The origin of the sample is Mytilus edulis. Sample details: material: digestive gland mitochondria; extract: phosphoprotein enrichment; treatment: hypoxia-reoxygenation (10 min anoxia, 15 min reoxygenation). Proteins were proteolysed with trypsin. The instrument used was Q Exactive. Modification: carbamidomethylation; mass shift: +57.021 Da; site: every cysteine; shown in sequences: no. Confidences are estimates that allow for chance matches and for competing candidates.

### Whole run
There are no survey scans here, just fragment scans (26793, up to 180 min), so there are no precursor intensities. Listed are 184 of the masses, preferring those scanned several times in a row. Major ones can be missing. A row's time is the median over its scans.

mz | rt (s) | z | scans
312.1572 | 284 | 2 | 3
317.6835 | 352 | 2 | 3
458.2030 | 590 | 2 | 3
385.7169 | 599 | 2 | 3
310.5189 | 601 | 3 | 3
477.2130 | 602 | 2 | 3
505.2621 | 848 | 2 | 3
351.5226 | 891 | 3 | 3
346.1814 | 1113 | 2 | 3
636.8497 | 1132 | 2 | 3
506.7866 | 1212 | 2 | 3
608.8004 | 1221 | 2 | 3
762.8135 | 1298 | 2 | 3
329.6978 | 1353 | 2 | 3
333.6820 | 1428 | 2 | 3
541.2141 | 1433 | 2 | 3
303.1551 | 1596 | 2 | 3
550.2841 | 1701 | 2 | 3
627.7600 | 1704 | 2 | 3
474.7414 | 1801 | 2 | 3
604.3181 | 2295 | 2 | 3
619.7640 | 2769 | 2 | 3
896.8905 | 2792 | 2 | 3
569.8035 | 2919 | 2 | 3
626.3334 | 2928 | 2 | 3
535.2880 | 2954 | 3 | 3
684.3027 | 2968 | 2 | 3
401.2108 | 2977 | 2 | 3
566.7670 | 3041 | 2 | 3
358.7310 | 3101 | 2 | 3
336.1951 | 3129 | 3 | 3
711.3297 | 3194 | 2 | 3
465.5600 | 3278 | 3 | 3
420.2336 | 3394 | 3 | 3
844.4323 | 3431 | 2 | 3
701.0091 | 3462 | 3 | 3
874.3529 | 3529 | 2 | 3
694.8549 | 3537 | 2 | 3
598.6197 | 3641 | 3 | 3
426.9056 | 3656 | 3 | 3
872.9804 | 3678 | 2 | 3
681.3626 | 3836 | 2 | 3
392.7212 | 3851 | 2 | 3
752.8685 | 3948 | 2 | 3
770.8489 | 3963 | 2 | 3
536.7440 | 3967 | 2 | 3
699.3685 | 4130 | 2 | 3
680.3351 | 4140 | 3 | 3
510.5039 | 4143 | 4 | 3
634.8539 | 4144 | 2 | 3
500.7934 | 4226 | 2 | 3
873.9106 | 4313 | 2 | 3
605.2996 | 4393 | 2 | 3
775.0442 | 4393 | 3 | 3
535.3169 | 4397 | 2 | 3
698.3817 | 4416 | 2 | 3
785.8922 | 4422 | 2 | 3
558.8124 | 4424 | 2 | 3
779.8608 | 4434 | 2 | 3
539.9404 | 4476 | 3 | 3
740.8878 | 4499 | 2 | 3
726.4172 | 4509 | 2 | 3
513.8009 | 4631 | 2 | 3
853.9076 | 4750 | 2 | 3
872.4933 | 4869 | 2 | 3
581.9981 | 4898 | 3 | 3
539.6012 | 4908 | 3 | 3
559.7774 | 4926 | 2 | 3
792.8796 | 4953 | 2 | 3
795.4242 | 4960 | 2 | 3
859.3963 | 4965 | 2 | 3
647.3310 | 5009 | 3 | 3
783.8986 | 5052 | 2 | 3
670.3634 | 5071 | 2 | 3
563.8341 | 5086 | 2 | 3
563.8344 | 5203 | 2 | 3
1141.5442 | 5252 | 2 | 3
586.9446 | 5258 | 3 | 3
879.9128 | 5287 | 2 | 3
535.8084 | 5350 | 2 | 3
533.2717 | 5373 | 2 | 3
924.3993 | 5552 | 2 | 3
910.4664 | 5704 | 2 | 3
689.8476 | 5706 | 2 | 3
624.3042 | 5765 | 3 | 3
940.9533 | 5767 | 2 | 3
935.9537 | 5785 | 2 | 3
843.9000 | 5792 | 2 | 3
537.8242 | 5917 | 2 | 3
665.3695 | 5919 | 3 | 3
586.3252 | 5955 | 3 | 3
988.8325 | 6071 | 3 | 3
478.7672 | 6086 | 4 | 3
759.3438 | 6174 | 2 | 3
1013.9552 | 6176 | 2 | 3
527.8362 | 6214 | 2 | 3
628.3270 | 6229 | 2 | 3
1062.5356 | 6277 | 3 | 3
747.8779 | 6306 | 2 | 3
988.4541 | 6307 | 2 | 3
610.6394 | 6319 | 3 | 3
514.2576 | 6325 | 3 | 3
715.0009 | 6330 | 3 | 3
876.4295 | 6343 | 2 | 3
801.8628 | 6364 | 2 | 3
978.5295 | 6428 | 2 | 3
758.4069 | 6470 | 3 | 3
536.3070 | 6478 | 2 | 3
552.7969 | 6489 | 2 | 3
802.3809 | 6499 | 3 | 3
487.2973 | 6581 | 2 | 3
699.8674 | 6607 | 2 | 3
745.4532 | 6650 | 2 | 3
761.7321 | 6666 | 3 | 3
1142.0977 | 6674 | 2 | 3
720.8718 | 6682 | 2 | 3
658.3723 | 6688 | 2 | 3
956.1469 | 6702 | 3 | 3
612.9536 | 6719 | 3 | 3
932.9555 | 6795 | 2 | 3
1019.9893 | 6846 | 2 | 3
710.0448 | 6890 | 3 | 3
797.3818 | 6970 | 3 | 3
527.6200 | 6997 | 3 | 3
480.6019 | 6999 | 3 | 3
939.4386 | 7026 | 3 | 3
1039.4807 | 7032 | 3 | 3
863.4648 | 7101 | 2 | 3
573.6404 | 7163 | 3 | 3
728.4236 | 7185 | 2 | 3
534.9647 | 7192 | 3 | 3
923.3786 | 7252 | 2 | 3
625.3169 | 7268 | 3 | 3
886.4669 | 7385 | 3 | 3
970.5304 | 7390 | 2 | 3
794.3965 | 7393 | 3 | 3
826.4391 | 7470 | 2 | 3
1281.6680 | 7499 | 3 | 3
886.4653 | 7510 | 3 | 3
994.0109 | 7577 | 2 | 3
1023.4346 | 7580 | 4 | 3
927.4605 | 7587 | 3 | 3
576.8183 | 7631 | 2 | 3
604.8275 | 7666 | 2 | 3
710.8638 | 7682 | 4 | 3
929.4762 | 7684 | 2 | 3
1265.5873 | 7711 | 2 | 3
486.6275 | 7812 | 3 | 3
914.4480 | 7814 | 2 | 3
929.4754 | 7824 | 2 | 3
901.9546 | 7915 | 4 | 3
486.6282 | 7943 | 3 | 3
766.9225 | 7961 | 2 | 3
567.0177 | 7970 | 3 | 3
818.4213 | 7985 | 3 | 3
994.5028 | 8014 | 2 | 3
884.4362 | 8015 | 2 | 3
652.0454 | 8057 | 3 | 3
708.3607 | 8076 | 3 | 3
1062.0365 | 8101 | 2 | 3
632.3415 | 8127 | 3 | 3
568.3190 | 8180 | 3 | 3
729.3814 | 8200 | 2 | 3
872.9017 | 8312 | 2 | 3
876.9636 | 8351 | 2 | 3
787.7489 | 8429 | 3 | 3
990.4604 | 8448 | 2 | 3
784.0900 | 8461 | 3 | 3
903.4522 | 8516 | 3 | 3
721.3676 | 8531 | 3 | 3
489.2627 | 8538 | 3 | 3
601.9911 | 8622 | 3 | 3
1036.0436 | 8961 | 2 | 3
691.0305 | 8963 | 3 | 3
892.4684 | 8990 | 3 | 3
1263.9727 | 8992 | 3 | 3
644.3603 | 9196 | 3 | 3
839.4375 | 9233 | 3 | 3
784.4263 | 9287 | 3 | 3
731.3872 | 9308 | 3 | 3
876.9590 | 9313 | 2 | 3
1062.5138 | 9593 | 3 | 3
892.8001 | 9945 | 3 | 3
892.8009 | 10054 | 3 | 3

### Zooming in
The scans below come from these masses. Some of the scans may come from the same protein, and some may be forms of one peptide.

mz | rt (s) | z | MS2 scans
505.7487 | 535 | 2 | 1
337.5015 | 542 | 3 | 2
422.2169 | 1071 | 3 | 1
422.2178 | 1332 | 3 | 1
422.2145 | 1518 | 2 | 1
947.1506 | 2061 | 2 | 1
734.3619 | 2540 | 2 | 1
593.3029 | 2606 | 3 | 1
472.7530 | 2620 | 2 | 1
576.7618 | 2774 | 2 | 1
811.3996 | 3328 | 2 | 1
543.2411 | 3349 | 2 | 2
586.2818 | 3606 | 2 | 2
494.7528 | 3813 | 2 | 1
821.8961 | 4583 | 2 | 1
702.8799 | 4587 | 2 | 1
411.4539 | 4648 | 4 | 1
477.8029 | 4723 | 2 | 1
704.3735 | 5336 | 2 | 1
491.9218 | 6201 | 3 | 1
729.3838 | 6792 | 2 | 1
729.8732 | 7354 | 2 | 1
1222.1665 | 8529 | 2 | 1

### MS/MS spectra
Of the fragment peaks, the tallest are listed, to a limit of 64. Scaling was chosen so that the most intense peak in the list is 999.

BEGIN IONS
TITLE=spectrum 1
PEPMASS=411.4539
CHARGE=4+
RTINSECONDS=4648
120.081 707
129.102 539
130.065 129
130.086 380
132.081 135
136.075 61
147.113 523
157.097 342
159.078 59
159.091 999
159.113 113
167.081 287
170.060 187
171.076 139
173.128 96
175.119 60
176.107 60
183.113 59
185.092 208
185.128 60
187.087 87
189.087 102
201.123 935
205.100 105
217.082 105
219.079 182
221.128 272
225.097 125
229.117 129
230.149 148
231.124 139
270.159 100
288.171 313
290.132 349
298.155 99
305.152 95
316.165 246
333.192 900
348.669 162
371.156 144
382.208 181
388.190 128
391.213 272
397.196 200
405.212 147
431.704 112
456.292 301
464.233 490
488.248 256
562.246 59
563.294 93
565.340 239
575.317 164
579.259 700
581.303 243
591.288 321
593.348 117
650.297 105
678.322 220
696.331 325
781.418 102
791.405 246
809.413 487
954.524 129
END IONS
Assignments: 129.102 -> y(1)-H2O, 130.086 -> y(1)-NH3, 147.113 -> y(1), 157.097 -> int(PS-CO), 159.091 -> immonium W, 167.081 -> int(PS-H2O), 185.092 -> int(PS), 201.123 -> a(2), 225.097 -> int(HS), 229.117 -> b(2), 290.132 -> y(4)^2, 305.152 -> b(5)^2, 316.165 -> y(2)-NH3, 333.192 -> y(2), 348.669 -> b(6)^2, 371.156 -> int(PSAD), 405.212 -> b(7)^2, 464.233 -> y(3), 488.248 -> b(9)-H2O^2, 579.259 -> y(4), 591.288 -> b(5)-H2O, 650.297 -> y(5), 678.322 -> b(6)-H2O, 696.331 -> b(6), 781.418 -> a(7), 791.405 -> b(7)-H2O, 809.413 -> b(7)
Sequence: DIDKHSLPSADMWK (0.99)
Source protein: ACAD10 (MEDL_20505, A0A8S3RDY9)

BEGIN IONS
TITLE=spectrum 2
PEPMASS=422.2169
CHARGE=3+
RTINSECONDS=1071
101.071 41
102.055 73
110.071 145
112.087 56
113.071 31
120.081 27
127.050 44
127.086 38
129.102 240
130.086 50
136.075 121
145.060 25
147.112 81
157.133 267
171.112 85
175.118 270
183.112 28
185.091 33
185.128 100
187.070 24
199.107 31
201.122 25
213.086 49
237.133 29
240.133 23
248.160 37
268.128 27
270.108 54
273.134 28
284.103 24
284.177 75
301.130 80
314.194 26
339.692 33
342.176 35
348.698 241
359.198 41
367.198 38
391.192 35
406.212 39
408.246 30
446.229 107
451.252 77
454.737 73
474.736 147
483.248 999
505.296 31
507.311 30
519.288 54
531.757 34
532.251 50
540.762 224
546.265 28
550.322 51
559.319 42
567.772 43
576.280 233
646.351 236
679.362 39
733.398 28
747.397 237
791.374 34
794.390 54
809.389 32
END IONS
Assignments: 102.055 -> immonium E, 110.071 -> immonium H, 112.087 -> immonium R-NH3, 157.133 -> a(2), 175.118 -> y(1), 185.091 -> int(PD-CO), 185.128 -> b(2), 187.070 -> int(AD), 213.086 -> int(PD), 237.133 -> int(VH), 270.108 -> int(DGP), 284.177 -> y(4)^2, 314.194 -> y(2)-NH3, 339.692 -> y(5)-H2O^2, 348.698 -> y(5)^2, 406.212 -> y(6)^2, 451.252 -> y(3)-NH3, 454.737 -> y(7)^2, 474.736 -> y(8)-NH3^2, 483.248 -> y(8)^2, 531.757 -> y(9)-H2O^2, 532.251 -> y(9)-NH3^2, 540.762 -> y(9)^2, 550.322 -> y(4)-NH3, 567.772 -> y(10)-NH3^2, 576.280 -> y(10)^2, 679.362 -> y(5)-NH3, 794.390 -> y(6)-NH3
Sequence: IADGPDEVHRR (0.99)
Source protein: ACAD10 (MEDL_20505, A0A8S3RDY9)

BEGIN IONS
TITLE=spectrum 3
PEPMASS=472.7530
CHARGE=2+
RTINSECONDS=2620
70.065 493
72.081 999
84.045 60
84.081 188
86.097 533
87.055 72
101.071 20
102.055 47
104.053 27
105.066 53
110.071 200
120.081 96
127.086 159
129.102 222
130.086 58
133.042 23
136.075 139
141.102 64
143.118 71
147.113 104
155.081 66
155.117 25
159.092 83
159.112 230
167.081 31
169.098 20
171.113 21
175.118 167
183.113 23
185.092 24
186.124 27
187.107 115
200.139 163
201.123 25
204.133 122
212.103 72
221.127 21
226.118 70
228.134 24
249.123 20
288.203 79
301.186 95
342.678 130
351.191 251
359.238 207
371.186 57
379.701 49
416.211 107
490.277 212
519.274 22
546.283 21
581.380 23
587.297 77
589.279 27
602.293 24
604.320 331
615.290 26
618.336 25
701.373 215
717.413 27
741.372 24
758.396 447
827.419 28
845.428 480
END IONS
Assignments: 70.065 -> immonium P, 72.081 -> immonium V, 86.097 -> immonium L/I, 87.055 -> immonium N, 104.053 -> immonium M, 127.086 -> int(GP-CO), 155.081 -> int(GP), 159.112 -> a(2), 169.098 -> b(2)-H2O, 175.118 -> y(1), 187.107 -> b(2), 212.103 -> int(PN), 226.118 -> b(3)-H2O, 288.203 -> y(2), 342.678 -> y(6)-NH3^2, 351.191 -> y(6)^2, 359.238 -> y(3), 371.186 -> y(7)-NH3^2, 379.701 -> y(7)^2, 490.277 -> y(4), 587.297 -> y(5)-NH3, 604.320 -> y(5), 701.373 -> y(6), 741.372 -> y(7)-NH3, 758.396 -> y(7), 827.419 -> y(8)-H2O, 845.428 -> y(8)
Sequence: VSGPNMALR (0.99)
Source protein: ACAD10 (MEDL_20505, A0A8S3RDY9)

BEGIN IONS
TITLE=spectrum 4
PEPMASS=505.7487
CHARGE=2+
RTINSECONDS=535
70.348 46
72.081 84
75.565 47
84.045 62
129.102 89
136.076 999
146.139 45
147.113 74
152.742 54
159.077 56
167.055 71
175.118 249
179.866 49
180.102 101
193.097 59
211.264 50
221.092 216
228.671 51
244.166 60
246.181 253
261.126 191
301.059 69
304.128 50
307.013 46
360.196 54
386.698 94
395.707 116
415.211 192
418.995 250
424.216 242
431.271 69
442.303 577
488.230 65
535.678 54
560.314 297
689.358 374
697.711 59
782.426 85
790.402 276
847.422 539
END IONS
Assignments: 84.045 -> immonium E-H2O, 136.076 -> immonium Y, 159.077 -> int(GT), 175.118 -> y(1), 193.097 -> a(2), 221.092 -> b(2), 304.128 -> b(3)-H2O, 386.698 -> y(6)-H2O^2, 395.707 -> y(6)^2, 415.211 -> y(7)-H2O^2, 424.216 -> y(7)^2, 431.271 -> y(3), 560.314 -> y(4), 689.358 -> y(5), 790.402 -> y(6), 847.422 -> y(7)
Sequence: YGTEEQKR (0.99)
Source protein: ACAD10 (MEDL_20505, A0A8S3RDY9)

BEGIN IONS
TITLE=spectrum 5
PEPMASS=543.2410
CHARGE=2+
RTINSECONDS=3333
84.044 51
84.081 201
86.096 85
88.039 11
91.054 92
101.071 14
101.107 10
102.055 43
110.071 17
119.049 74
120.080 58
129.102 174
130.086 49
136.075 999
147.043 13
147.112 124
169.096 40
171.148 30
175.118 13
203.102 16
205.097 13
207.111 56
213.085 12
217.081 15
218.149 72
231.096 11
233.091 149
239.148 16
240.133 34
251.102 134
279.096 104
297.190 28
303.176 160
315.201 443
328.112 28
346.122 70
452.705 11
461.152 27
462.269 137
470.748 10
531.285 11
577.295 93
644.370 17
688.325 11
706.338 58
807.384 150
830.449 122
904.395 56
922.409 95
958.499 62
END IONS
Assignments: 84.044 -> immonium E-H2O, 84.081 -> immonium K-NH3, 88.039 -> immonium D, 101.107 -> immonium K, 102.055 -> immonium E, 120.080 -> immonium F, 129.102 -> y(1)-H2O, 130.086 -> y(1)-NH3, 136.075 -> immonium Y, 147.112 -> y(1), 169.096 -> int(PA), 203.102 -> int(TE-CO), 213.085 -> int(TE-H2O), 217.081 -> int(DT), 218.149 -> y(2), 231.096 -> int(TE), 251.102 -> a(2), 279.096 -> b(2), 297.190 -> y(3)-H2O, 315.201 -> y(3), 328.112 -> int(DTE-H2O), 346.122 -> int(DTE), 452.705 -> y(8)-H2O^2, 461.152 -> int(DTED), 462.269 -> y(4), 577.295 -> y(5), 688.325 -> y(6)-H2O, 706.338 -> y(6), 807.384 -> y(7), 904.395 -> y(8)-H2O, 922.409 -> y(8)
Sequence: YDTEDFPAK (0.99)
Source protein: AQP4 (MEDL_45480, A0A8S3TND3)

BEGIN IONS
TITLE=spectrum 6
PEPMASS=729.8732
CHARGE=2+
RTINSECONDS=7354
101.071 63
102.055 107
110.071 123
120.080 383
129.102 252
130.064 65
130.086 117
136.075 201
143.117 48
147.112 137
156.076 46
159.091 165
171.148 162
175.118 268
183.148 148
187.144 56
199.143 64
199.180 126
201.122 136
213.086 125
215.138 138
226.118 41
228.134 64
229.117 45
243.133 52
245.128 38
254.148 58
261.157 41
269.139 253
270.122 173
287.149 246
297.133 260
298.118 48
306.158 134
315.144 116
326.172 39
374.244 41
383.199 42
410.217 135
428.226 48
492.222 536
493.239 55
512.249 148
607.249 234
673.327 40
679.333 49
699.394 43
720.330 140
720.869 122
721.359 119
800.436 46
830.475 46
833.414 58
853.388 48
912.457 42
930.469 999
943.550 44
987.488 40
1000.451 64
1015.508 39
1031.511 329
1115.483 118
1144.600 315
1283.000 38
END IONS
Assignments: 101.071 -> a(1), 102.055 -> immonium E, 159.091 -> immonium W, 175.118 -> y(1), 187.144 -> int(LT-CO), 201.122 -> int(LN[Deamidated]-CO), 215.138 -> int(LT), 229.117 -> int(LN[Deamidated]), 287.149 -> a(2), 297.133 -> b(2)-H2O, 298.118 -> b(2)-NH3, 306.158 -> y(2), 315.144 -> b(2), 410.217 -> b(3)-H2O, 428.226 -> b(3), 492.222 -> y(4), 512.249 -> b(4)-NH3, 607.249 -> y(5), 720.330 -> y(6), 720.869 -> p-H2O^2, 721.359 -> p-NH3^2, 833.414 -> y(7), 912.457 -> y(8)-H2O, 930.469 -> y(8), 1031.511 -> y(9), 1144.600 -> y(10)
Sequence: QWLTPLLN[Deamidated]GEMR (0.99)
Source protein: a variant or close relative of ACAD10 (MEDL_20505, A0A8S3RDY9)

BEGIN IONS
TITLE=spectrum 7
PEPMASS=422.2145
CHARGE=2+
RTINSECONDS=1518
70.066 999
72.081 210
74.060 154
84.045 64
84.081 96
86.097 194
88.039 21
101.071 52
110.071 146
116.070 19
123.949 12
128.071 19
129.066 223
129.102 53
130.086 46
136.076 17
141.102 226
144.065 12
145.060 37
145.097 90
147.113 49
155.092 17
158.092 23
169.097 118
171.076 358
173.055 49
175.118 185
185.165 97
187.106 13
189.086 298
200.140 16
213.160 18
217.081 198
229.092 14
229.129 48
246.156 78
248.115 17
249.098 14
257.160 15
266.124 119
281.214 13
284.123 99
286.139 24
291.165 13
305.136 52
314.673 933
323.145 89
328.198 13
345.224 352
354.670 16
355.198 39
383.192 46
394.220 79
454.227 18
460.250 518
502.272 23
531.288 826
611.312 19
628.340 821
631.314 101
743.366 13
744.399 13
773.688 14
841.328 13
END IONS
Assignments: no assignments
Sequence: none found
Seems to contain ions of: TDPADVAR [z=2] - 175.118 -> y(1), 217.081 -> b(2), 246.156 -> y(2), 345.224 -> y(3), 460.250 -> y(4), 531.288 -> y(5), 628.340 -> y(6), 743.366 -> y(7)

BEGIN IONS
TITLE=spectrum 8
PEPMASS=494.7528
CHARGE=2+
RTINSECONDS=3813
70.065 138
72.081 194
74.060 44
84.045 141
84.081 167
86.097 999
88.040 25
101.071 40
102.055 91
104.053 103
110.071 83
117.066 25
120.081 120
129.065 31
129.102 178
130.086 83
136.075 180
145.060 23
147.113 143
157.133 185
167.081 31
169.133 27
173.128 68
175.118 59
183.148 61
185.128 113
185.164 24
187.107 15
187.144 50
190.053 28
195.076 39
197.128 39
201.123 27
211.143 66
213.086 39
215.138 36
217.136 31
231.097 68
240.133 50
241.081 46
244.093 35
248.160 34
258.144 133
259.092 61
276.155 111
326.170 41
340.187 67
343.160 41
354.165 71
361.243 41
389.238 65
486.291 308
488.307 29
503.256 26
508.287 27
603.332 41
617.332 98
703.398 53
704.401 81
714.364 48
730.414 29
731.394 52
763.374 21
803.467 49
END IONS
Assignments: 70.065 -> immonium P, 84.045 -> immonium E-H2O, 84.081 -> immonium K-NH3, 86.097 -> immonium L/I, 102.055 -> a(1), 104.053 -> immonium M, 129.102 -> y(1)-H2O, 130.086 -> y(1)-NH3, 147.113 -> y(1), 183.148 -> int(PL-CO), 211.143 -> int(PL), 231.097 -> a(2), 241.081 -> b(2)-H2O, 258.144 -> y(2)-H2O, 259.092 -> b(2), 276.155 -> y(2), 340.187 -> int(PLE), 354.165 -> b(3)-H2O, 389.238 -> y(3), 486.291 -> y(4), 617.332 -> y(5), 730.414 -> y(6)
Sequence: EEIMPLEK (0.99)
Source protein: ACAD10 (MEDL_20505, A0A8S3RDY9)

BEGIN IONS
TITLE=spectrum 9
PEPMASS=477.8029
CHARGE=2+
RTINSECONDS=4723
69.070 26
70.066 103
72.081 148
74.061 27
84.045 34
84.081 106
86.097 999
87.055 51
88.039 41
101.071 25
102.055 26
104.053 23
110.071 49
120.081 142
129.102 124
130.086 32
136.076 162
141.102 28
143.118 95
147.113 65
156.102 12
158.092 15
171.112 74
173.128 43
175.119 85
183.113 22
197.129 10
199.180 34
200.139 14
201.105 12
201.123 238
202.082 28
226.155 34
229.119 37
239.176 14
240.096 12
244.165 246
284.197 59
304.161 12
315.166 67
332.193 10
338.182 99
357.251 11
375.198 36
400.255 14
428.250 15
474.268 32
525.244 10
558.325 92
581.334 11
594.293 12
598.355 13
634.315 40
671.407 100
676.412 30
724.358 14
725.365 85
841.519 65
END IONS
Assignments: 70.066 -> immonium P, 84.081 -> immonium K-NH3, 86.097 -> immonium L/I, 87.055 -> immonium N, 129.102 -> y(1)-H2O, 130.086 -> y(1)-NH3, 143.118 -> a(2), 147.113 -> y(1), 171.112 -> b(2), 173.128 -> int(LS-CO), 183.113 -> int(LS-H2O), 201.123 -> int(LS), 202.082 -> int(SN), 226.155 -> y(2)-H2O, 244.165 -> y(2), 284.197 -> b(3), 315.166 -> int(LSN), 357.251 -> y(3), 428.250 -> int(LLSN), 558.325 -> y(5), 581.334 -> b(6)-NH3, 598.355 -> b(6), 671.407 -> y(6), 841.519 -> y(8)
Sequence: LGLLSNIPK (0.99)
Source protein: Nose resistant-to-fluoxetine protein N-terminal domain-containing protein (MEDL_44452, A0A8S3TDZ8)

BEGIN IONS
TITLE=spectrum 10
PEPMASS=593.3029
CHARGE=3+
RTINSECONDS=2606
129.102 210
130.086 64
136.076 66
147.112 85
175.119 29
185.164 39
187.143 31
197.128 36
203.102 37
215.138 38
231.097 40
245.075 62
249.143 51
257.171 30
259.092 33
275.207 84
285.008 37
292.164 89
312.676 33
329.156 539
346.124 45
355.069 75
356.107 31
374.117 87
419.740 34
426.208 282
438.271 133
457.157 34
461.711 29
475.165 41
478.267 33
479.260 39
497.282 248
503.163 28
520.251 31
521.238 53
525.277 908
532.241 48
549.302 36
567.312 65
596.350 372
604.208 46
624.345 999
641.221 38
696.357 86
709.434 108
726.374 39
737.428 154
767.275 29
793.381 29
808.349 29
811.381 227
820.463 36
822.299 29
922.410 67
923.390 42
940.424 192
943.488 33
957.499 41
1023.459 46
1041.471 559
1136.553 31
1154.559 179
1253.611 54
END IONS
Assignments: 129.102 -> y(1)-H2O, 130.086 -> y(1)-NH3, 136.076 -> immonium Y, 147.112 -> y(1), 187.143 -> int(IT-CO), 197.128 -> int(PV), 203.102 -> int(TE-CO), 215.138 -> int(IT), 231.097 -> int(TE), 245.075 -> int(ED), 259.092 -> int(EE), 275.207 -> y(2), 292.164 -> int(YK), 312.676 -> b(6)^2, 329.156 -> b(3), 346.124 -> int(TED), 356.107 -> int(EDE-H2O), 374.117 -> int(EDE), 419.740 -> b(8)^2, 426.208 -> b(4), 438.271 -> y(3), 461.711 -> y(7)-H2O^2, 475.165 -> int(TEDE), 497.282 -> a(5), 503.163 -> int(EDEE), 521.238 -> y(8)^2, 525.277 -> b(5), 549.302 -> y(4)-H2O, 567.312 -> y(4), 596.350 -> a(6), 624.345 -> b(6), 696.357 -> y(5), 709.434 -> a(7), 737.428 -> b(7), 811.381 -> y(6), 820.463 -> b(8)-H2O, 922.410 -> y(7)-H2O, 923.390 -> y(7)-NH3, 940.424 -> y(7), 1023.459 -> y(8)-H2O, 1041.471 -> y(8), 1136.553 -> y(9)-H2O, 1154.559 -> y(9), 1253.611 -> y(10)
Sequence: RGDPVVITEDEEYKK (0.99)
Source protein: acetyl-CoA C-acetyltransferase (MEDL_23607, A0A8S3RLH2)

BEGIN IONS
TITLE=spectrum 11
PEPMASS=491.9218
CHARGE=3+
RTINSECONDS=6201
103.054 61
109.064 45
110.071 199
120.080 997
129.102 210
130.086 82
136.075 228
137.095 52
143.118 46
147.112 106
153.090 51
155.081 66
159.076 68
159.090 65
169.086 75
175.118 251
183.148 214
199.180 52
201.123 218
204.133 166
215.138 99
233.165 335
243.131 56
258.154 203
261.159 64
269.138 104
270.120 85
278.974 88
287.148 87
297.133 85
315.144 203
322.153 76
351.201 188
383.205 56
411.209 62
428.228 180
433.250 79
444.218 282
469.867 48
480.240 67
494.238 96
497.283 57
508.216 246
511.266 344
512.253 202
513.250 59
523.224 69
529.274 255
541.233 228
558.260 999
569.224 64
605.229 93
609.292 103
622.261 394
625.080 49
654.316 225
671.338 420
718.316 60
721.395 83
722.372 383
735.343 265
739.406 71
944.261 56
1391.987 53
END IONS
Relative to scan 6, this peptide measures about 15.01 Da heavier. Recurring here: that scan's b(2), b(3) and y(1). Shifted by that mass: scan 6's y(5) to 622.261, y(6) to 735.343.
Assignments: 159.090 -> immonium W, 175.118 -> y(1), 258.154 -> y(2)-CH4SO, 287.148 -> a(2), 297.133 -> b(2)-H2O, 315.144 -> b(2), 322.153 -> y(2), 428.228 -> b(3), 444.218 -> y(4)-CH4SO, 508.216 -> y(4), 511.266 -> b(4)-H2O, 512.253 -> b(4)-NH3, 529.274 -> b(4), 558.260 -> y(5)-CH4SO, 605.229 -> y(5)-NH3, 622.261 -> y(5), 718.316 -> y(6)-NH3, 721.395 -> b(6)-H2O, 735.343 -> y(6), 739.406 -> b(6)
Sequence: QWLTPLLNGEM[Oxidation]R (0.99)
Source protein: a variant or close relative of ACAD10 (MEDL_20505, A0A8S3RDY9)

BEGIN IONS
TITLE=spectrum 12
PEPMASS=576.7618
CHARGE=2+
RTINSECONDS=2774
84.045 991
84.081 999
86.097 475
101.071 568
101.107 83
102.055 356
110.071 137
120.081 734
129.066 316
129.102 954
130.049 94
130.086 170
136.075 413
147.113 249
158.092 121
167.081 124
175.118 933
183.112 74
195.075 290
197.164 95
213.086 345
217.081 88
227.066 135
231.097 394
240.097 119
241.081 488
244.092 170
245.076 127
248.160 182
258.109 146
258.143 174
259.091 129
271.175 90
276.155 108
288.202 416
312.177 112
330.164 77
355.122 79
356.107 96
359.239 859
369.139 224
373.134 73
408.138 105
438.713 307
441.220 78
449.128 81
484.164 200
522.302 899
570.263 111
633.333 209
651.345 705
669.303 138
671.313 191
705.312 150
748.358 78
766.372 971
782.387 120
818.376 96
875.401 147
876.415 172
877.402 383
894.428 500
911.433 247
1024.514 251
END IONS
Assignments: 84.045 -> immonium E-H2O, 86.097 -> immonium L/I, 101.071 -> immonium Q, 102.055 -> a(1), 136.075 -> immonium Y, 158.092 -> y(1)-NH3, 175.118 -> y(1), 217.081 -> int(DE-CO), 227.066 -> int(DE-H2O), 231.097 -> a(2), 240.097 -> int(EQ-H2O), 241.081 -> b(2)-H2O, 244.092 -> int(QD), 245.076 -> int(DE), 258.109 -> int(EQ), 259.091 -> b(2), 271.175 -> y(2)-NH3, 288.202 -> y(2), 355.122 -> int(EQD-H2O), 359.239 -> y(3), 369.139 -> b(3)-H2O, 373.134 -> int(EQD), 408.138 -> int(DEY), 438.713 -> y(7)-H2O^2, 484.164 -> b(4)-H2O, 522.302 -> y(4), 633.333 -> y(5)-H2O, 651.345 -> y(5), 748.358 -> y(6)-H2O, 766.372 -> y(6), 876.415 -> y(7)-H2O, 877.402 -> y(7)-NH3, 894.428 -> y(7)
Sequence: EEQDEYAIR (0.99)
Source protein: acetyl-CoA C-acetyltransferase (MEDL_23607, A0A8S3RLH2)

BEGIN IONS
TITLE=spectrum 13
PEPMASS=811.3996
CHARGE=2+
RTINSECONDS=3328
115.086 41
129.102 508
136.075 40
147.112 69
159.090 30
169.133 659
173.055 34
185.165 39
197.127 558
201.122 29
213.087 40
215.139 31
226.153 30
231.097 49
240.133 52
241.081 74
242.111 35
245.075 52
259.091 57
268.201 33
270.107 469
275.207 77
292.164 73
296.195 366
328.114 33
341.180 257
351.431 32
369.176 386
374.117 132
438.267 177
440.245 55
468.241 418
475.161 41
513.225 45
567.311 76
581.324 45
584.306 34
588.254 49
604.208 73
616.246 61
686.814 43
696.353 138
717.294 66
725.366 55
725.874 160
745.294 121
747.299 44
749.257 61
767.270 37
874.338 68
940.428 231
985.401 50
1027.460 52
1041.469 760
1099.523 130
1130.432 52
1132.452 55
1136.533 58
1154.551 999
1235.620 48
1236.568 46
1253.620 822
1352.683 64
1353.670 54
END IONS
Relative to scan 10, this peptide measures about 156.10 Da lighter. Shared peaks include scan 10's y(2), y(3), y(4), y(5), y(7), y(8), y(9) and y(10). Moved by the same mass: that scan's b(3) to 173.055 (b(2) here), b(4) to 270.107 (b(3) here), b(5) to 369.176 (b(4) here), b(6) to 468.241 (b(5) here), b(7) to 581.324 (b(6) here).
Assignments: 129.102 -> y(1)-H2O, 136.075 -> immonium Y, 147.112 -> y(1), 169.133 -> int(PV-CO), 173.055 -> b(2), 197.127 -> int(PV), 213.087 -> int(DP), 215.139 -> int(IT), 231.097 -> int(TE), 241.081 -> int(EE-H2O), 242.111 -> a(3), 245.075 -> int(ED), 259.091 -> int(EE), 270.107 -> b(3), 275.207 -> y(2), 292.164 -> int(YK), 296.195 -> int(PVV), 341.180 -> a(4), 369.176 -> b(4), 374.117 -> int(EDE), 438.267 -> y(3), 440.245 -> a(5), 468.241 -> b(5), 475.161 -> int(TEDE), 567.311 -> y(4), 581.324 -> b(6), 696.353 -> y(5), 725.366 -> y(12)^2, 940.428 -> y(7), 1041.469 -> y(8), 1136.533 -> y(9)-H2O, 1154.551 -> y(9), 1235.620 -> y(10)-H2O, 1253.620 -> y(10), 1352.683 -> y(11)
Sequence: GDPVVITEDEEYKK (0.99)
Source protein: acetyl-CoA C-acetyltransferase (MEDL_23607, A0A8S3RLH2)

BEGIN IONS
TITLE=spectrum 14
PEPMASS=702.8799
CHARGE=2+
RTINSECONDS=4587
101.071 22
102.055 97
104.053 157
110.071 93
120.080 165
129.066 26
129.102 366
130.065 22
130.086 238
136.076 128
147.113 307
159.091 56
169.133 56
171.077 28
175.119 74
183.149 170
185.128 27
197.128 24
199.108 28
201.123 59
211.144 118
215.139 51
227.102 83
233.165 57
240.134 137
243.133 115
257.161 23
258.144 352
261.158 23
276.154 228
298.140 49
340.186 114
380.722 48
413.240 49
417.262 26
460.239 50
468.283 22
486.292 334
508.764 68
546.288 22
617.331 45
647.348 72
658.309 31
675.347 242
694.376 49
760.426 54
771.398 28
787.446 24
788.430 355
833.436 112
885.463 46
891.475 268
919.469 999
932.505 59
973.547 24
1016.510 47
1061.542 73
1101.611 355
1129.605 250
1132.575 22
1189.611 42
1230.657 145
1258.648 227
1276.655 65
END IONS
Against scan 8, the neutral mass is about 416.25 Da heavier. Shared peaks include that scan's y(1), y(2), y(4) and y(5). Moved by the same mass: scan 8's b(2) to 675.347 (b(5) here).
Assignments: 102.055 -> immonium E, 104.053 -> immonium M, 120.080 -> immonium F, 129.102 -> y(1)-H2O, 130.086 -> y(1)-NH3, 147.113 -> y(1), 183.149 -> int(PL-CO), 211.144 -> int(PL), 215.139 -> int(EI-CO), 233.165 -> a(2), 243.133 -> int(EI), 258.144 -> y(2)-H2O, 261.158 -> b(2), 276.154 -> y(2), 340.186 -> int(PLE), 417.262 -> b(3), 460.239 -> b(7)^2, 468.283 -> y(4)-H2O, 486.292 -> y(4), 508.764 -> b(8)^2, 617.331 -> y(5), 647.348 -> a(5), 675.347 -> b(5), 771.398 -> b(6)-NH3, 788.430 -> b(6), 891.475 -> a(7), 919.469 -> b(7), 1101.611 -> a(9), 1129.605 -> b(9), 1230.657 -> a(10), 1258.648 -> b(10)
Sequence: FIREEIMPLEK (0.99)
Source protein: ACAD10 (MEDL_20505, A0A8S3RDY9)

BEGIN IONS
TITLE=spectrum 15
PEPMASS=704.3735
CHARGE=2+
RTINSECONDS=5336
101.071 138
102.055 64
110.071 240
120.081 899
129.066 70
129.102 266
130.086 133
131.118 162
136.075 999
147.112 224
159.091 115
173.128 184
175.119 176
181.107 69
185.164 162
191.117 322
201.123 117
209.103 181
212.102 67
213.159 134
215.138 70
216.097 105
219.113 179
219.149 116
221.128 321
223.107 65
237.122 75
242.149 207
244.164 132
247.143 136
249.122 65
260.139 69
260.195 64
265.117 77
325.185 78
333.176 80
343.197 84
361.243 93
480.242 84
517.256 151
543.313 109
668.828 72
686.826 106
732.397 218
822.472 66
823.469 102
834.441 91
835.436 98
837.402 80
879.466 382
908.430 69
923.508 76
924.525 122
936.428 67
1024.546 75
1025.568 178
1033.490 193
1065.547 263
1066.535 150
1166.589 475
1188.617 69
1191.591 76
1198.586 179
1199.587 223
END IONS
Assignments: 101.071 -> immonium Q, 120.081 -> immonium F, 159.091 -> immonium W, 175.119 -> y(1), 242.149 -> b(2), 325.185 -> b(3)-H2O, 343.197 -> b(3), 732.397 -> y(6), 879.466 -> y(7), 1065.547 -> y(8), 1166.589 -> y(9)
Sequence: LQTWFNQTTLR (0.99)
Source protein: RAPGEF2 (MEDL_36298, A0A8S3SMP0)

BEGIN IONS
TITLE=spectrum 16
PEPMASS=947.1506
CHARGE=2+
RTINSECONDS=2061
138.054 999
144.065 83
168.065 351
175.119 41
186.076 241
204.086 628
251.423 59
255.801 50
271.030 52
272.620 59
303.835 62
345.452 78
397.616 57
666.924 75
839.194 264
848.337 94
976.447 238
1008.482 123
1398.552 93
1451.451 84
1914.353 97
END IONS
Assignments: no assignments
Sequence: unknown

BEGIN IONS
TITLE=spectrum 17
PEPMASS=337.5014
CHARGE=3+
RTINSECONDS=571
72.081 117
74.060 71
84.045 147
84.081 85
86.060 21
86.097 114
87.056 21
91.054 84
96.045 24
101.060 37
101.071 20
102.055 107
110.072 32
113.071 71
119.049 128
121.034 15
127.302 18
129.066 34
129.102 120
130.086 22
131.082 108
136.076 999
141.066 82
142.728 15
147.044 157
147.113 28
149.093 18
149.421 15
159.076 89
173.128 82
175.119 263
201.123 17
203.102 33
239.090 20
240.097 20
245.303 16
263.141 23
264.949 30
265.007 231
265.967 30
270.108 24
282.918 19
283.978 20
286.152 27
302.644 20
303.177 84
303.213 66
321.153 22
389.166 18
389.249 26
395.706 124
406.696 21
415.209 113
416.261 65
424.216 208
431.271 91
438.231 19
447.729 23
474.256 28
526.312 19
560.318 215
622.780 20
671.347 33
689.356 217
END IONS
The same neutral mass as scan 4, in a different charge state. The peaks in common include that scan's y(1), y(3), y(4), y(5), y(6)^2 and y(7)^2.
Assignments: 74.060 -> immonium T, 84.045 -> immonium E-H2O, 84.081 -> immonium K-NH3, 101.071 -> immonium Q, 102.055 -> immonium E, 131.082 -> int(GT-CO), 136.076 -> immonium Y, 141.066 -> int(GT-H2O), 159.076 -> int(GT), 175.119 -> y(1), 303.213 -> y(2), 395.706 -> y(6)^2, 415.209 -> y(7)-H2O^2, 424.216 -> y(7)^2, 431.271 -> y(3), 560.318 -> y(4), 671.347 -> y(5)-H2O, 689.356 -> y(5)
Sequence: YGTEEQKR (0.99)
Source protein: ACAD10 (MEDL_20505, A0A8S3RDY9)

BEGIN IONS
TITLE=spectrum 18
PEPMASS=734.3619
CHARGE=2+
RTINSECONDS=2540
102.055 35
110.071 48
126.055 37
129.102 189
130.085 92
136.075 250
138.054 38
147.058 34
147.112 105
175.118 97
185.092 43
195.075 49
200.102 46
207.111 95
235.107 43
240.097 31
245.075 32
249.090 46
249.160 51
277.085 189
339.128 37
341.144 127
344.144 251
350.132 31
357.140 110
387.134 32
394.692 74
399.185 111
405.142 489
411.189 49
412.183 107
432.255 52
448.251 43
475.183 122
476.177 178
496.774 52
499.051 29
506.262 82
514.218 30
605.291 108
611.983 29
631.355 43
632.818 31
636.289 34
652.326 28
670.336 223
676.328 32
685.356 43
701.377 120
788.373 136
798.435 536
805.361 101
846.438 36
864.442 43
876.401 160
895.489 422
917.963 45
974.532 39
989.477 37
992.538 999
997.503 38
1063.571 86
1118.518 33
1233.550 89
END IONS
Assignments: 102.055 -> immonium E, 129.102 -> y(1)-H2O, 130.085 -> y(1)-NH3, 147.112 -> y(1), 200.102 -> int(QA), 249.090 -> a(2), 277.085 -> b(2), 341.144 -> b(3)-CH4SO, 387.134 -> b(3)-H2O, 405.142 -> b(3), 411.189 -> int(PPTD), 412.183 -> b(4)-CH4SO, 448.251 -> y(8)^2, 476.177 -> b(4), 496.774 -> y(9)^2, 605.291 -> int(PPPPTD), 652.326 -> y(12)-NH3^2, 701.377 -> y(6), 798.435 -> y(7), 895.489 -> y(8), 974.532 -> y(9)-H2O, 992.538 -> y(9), 1063.571 -> y(10)
Sequence: M[Oxidation]EQAPPPPTDQIK (0.99)
Source protein: receptor protein-tyrosine kinase (MEDL_3471, A0A8S3PYB7)

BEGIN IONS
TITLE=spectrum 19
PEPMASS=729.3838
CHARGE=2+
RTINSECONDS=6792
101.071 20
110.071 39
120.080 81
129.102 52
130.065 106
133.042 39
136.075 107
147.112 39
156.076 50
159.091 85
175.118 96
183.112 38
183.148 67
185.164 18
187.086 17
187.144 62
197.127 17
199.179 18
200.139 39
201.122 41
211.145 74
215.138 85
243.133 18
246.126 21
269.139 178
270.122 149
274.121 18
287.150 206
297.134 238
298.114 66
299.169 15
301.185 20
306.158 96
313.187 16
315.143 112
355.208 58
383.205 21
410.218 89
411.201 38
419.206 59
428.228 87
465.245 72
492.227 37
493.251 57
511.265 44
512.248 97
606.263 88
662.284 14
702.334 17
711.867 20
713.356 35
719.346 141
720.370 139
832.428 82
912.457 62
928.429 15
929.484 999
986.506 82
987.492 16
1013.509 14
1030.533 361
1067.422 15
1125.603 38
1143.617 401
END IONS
Against scan 6, the neutral mass is about 0.98 Da lighter. Recurring here: that scan's b(2), b(3), y(1), y(2) and y(4). Shifted by that mass: scan 6's y(5) to 606.263, y(6) to 719.346, y(7) to 832.428, y(8) to 929.484, y(9) to 1030.533.
Assignments: 101.071 -> a(1), 159.091 -> immonium W, 175.118 -> y(1), 183.148 -> int(PL-CO), 187.144 -> int(LT-CO), 197.127 -> int(LT-H2O), 211.145 -> int(PL), 215.138 -> int(LT), 287.150 -> a(2), 297.134 -> b(2)-H2O, 298.114 -> b(2)-NH3, 306.158 -> y(2), 315.143 -> b(2), 410.218 -> b(3)-H2O, 411.201 -> b(3)-NH3, 428.228 -> b(3), 465.245 -> y(8)^2, 492.227 -> y(4), 511.265 -> b(4)-H2O, 512.248 -> b(4)-NH3, 606.263 -> y(5), 719.346 -> y(6), 720.370 -> p-H2O^2, 832.428 -> y(7), 912.457 -> y(8)-NH3, 929.484 -> y(8), 1013.509 -> y(9)-NH3, 1030.533 -> y(9), 1125.603 -> y(10)-H2O, 1143.617 -> y(10)
Sequence: QWLTPLLNGEMR (0.99)
Source protein: a variant or close relative of ACAD10 (MEDL_20505, A0A8S3RDY9)

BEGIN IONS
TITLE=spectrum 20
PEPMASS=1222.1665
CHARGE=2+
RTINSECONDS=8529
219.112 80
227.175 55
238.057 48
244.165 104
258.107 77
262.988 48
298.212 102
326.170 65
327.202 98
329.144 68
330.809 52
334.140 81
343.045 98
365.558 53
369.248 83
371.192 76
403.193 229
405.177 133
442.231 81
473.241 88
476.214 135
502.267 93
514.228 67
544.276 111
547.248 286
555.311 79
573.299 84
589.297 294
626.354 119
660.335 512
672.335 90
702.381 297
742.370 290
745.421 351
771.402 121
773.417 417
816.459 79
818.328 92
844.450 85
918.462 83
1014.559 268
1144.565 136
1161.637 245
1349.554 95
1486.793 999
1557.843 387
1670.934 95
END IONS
Assignments: 219.112 -> int(AF), 227.175 -> b(2), 244.165 -> y(2), 258.107 -> int(ADA), 298.212 -> b(3), 326.170 -> int(PID), 327.202 -> int(AAIA), 329.144 -> int(ADAA), 334.140 -> int(FAD), 371.192 -> int(DAAI), 405.177 -> int(AFAD), 473.241 -> int(PIDF), 502.267 -> int(PAYAV), 702.381 -> b(7), 745.421 -> y(7), 773.417 -> b(8), 816.459 -> y(8), 1014.559 -> y(10), 1161.637 -> y(11), 1486.793 -> y(14), 1557.843 -> y(15)
Sequence: IIAFADAAIAPIDFPTAPAYAVPK (0.90)
Source protein: acetyl-CoA C-acetyltransferase (MEDL_23607, A0A8S3RLH2)

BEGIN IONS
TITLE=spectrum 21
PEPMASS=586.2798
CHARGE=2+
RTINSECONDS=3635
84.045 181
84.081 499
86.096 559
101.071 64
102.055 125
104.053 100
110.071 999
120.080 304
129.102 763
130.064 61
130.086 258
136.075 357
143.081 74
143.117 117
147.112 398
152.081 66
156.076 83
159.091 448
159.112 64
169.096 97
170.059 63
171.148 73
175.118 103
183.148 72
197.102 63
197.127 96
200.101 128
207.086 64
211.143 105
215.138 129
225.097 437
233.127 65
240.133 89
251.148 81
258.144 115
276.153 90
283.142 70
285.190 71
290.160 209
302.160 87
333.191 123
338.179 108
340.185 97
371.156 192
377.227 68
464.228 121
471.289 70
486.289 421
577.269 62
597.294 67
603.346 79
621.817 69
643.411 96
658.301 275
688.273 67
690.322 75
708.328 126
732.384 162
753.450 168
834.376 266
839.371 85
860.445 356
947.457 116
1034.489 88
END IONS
Against scan 1, this peptide measures about 471.24 Da lighter. Shared peaks include that scan's y(1), y(2) and y(3). Shifted by that mass: scan 1's b(6) to 225.097 (b(2) here), b(7) to 338.179 (b(3) here).
Assignments: 84.081 -> immonium K-NH3, 86.096 -> immonium L/I, 104.053 -> immonium M, 110.071 -> immonium H, 129.102 -> y(1)-H2O, 130.086 -> y(1)-NH3, 147.112 -> y(1), 159.091 -> immonium W, 183.148 -> int(LP-CO), 197.102 -> a(2), 207.086 -> b(2)-H2O, 211.143 -> int(LP), 225.097 -> b(2), 333.191 -> y(2), 338.179 -> b(3), 371.156 -> int(PSAD), 464.228 -> y(3), 577.269 -> p-H2O^2, 688.273 -> int(PSADMW), 690.322 -> b(7)-H2O, 708.328 -> b(7), 834.376 -> y(7), 839.371 -> b(8), 947.457 -> y(8), 1034.489 -> y(9)
Sequence: HSLPSADMWK (0.99)
Source protein: ACAD10 (MEDL_20505, A0A8S3RDY9)

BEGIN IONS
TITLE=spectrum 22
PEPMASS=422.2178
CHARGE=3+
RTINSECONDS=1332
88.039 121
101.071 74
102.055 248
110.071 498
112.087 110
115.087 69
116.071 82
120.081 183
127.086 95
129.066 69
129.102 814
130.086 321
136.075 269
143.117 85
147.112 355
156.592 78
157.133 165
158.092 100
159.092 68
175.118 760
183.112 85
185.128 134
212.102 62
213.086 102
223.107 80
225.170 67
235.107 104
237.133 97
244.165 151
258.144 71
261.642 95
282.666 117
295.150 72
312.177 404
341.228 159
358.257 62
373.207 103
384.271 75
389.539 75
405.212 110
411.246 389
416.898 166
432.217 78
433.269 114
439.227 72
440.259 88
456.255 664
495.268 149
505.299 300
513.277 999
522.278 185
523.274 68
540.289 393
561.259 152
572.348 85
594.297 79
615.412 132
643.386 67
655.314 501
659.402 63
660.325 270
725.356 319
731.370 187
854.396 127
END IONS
Assignments: 88.039 -> immonium D, 102.055 -> immonium E, 110.071 -> immonium H, 112.087 -> immonium R-NH3, 127.086 -> b(2)-NH3^2, 156.592 -> y(2)^2, 157.133 -> int(IA-CO), 158.092 -> y(1)-NH3, 175.118 -> y(1), 185.128 -> int(IA), 213.086 -> int(PD), 237.133 -> int(VH), 261.642 -> y(4)-H2O^2, 295.150 -> y(2)-NH3, 312.177 -> y(2), 341.228 -> b(3), 411.246 -> y(3), 439.227 -> b(4)-NH3, 456.255 -> b(4), 495.268 -> b(5)-H2O, 513.277 -> b(5), 522.278 -> y(4)-H2O, 540.289 -> y(4), 655.314 -> y(5), 725.356 -> b(7), 854.396 -> b(8)
Sequence: RIADGPDEVHR (0.99)
Source protein: ACAD10 (MEDL_20505, A0A8S3RDY9)

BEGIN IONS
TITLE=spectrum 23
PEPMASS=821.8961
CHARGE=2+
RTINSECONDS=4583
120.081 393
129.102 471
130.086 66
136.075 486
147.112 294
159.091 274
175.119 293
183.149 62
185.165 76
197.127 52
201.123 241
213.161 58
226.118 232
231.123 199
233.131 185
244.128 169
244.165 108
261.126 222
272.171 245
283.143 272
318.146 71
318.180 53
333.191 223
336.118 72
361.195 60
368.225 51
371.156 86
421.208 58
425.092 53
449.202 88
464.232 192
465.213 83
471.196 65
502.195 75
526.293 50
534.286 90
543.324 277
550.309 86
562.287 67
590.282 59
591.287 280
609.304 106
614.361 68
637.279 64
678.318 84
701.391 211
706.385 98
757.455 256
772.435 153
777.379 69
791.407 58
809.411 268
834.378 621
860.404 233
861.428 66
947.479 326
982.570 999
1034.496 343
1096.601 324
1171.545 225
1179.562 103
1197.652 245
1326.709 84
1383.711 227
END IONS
Same neutral mass as scan 1, in a different charge state. Shared peaks include scan 1's b(7), y(1), y(2) and y(3).
Assignments: 129.102 -> y(1)-H2O, 130.086 -> y(1)-NH3, 147.112 -> y(1), 159.091 -> immonium W, 201.123 -> a(2), 333.191 -> y(2), 371.156 -> int(PSAD), 464.232 -> y(3), 502.195 -> int(PSADM), 590.282 -> b(11)^2, 591.287 -> b(5)-H2O, 609.304 -> b(5), 678.318 -> b(6)-H2O, 791.407 -> b(7)-H2O, 809.411 -> b(7), 834.378 -> y(7), 1034.496 -> y(9), 1171.545 -> y(10), 1179.562 -> b(11)
Sequence: DIDKHSLPSADMWK (0.99)
Source protein: ACAD10 (MEDL_20505, A0A8S3RDY9)

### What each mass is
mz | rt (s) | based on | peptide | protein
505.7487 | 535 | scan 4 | YGTEEQKR | ACAD10 (A0A8S3RDY9)
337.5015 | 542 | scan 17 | YGTEEQKR | ACAD10 (A0A8S3RDY9)
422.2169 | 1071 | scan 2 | IADGPDEVHRR | ACAD10 (A0A8S3RDY9)
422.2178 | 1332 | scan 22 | RIADGPDEVHR | ACAD10 (A0A8S3RDY9)
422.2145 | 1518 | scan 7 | no label | -
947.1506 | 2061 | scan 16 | no label | -
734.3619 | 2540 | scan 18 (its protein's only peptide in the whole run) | M[Oxidation]EQAPPPPTDQIK | receptor protein-tyrosine kinase (A0A8S3PYB7) (rests on one peptide)
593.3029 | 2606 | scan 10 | RGDPVVITEDEEYKK | acetyl-CoA C-acetyltransferase (A0A8S3RLH2)
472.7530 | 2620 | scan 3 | VSGPNMALR | ACAD10 (A0A8S3RDY9)
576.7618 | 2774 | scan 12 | EEQDEYAIR | acetyl-CoA C-acetyltransferase (A0A8S3RLH2)
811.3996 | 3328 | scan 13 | GDPVVITEDEEYKK | acetyl-CoA C-acetyltransferase (A0A8S3RLH2)
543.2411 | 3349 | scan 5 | YDTEDFPAK | AQP4 (A0A8S3TND3)
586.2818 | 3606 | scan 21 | HSLPSADMWK | ACAD10 (A0A8S3RDY9)
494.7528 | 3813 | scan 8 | EEIMPLEK | ACAD10 (A0A8S3RDY9)
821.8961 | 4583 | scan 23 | DIDKHSLPSADMWK | ACAD10 (A0A8S3RDY9)
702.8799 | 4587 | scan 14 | FIREEIMPLEK | ACAD10 (A0A8S3RDY9)
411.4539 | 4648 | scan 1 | DIDKHSLPSADMWK | ACAD10 (A0A8S3RDY9)
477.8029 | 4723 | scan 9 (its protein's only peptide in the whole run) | LGLLSNIPK | Nose resistant-to-fluoxetine protein N-terminal domain-containing protein (A0A8S3TDZ8) (rests on one peptide)
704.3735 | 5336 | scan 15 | LQTWFNQTTLR | RAPGEF2 (A0A8S3SMP0)
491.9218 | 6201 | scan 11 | QWLTPLLNGEM[Oxidation]R | a variant or close relative of ACAD10 (A0A8S3RDY9)
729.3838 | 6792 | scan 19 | QWLTPLLNGEMR | a variant or close relative of ACAD10 (A0A8S3RDY9)
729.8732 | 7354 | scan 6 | QWLTPLLN[Deamidated]GEMR | a variant or close relative of ACAD10 (A0A8S3RDY9)
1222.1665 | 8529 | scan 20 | IIAFADAAIAPIDFPTAPAYAVPK | acetyl-CoA C-acetyltransferase (A0A8S3RLH2)

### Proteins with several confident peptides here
- Scans 1, 2, 3, 4, 6, 8, 11, 14, 17, 19, 21, 22 and 23: 9 peptides of ACAD10 (MEDL_20505, A0A8S3RDY9) or of its close relatives.
- Scans 10, 12, 13 and 20: 4 peptides of acetyl-CoA C-acetyltransferase (MEDL_23607, A0A8S3RLH2). These scans cover residues 193-201, 228-242 and 295-318 of its 410 residues.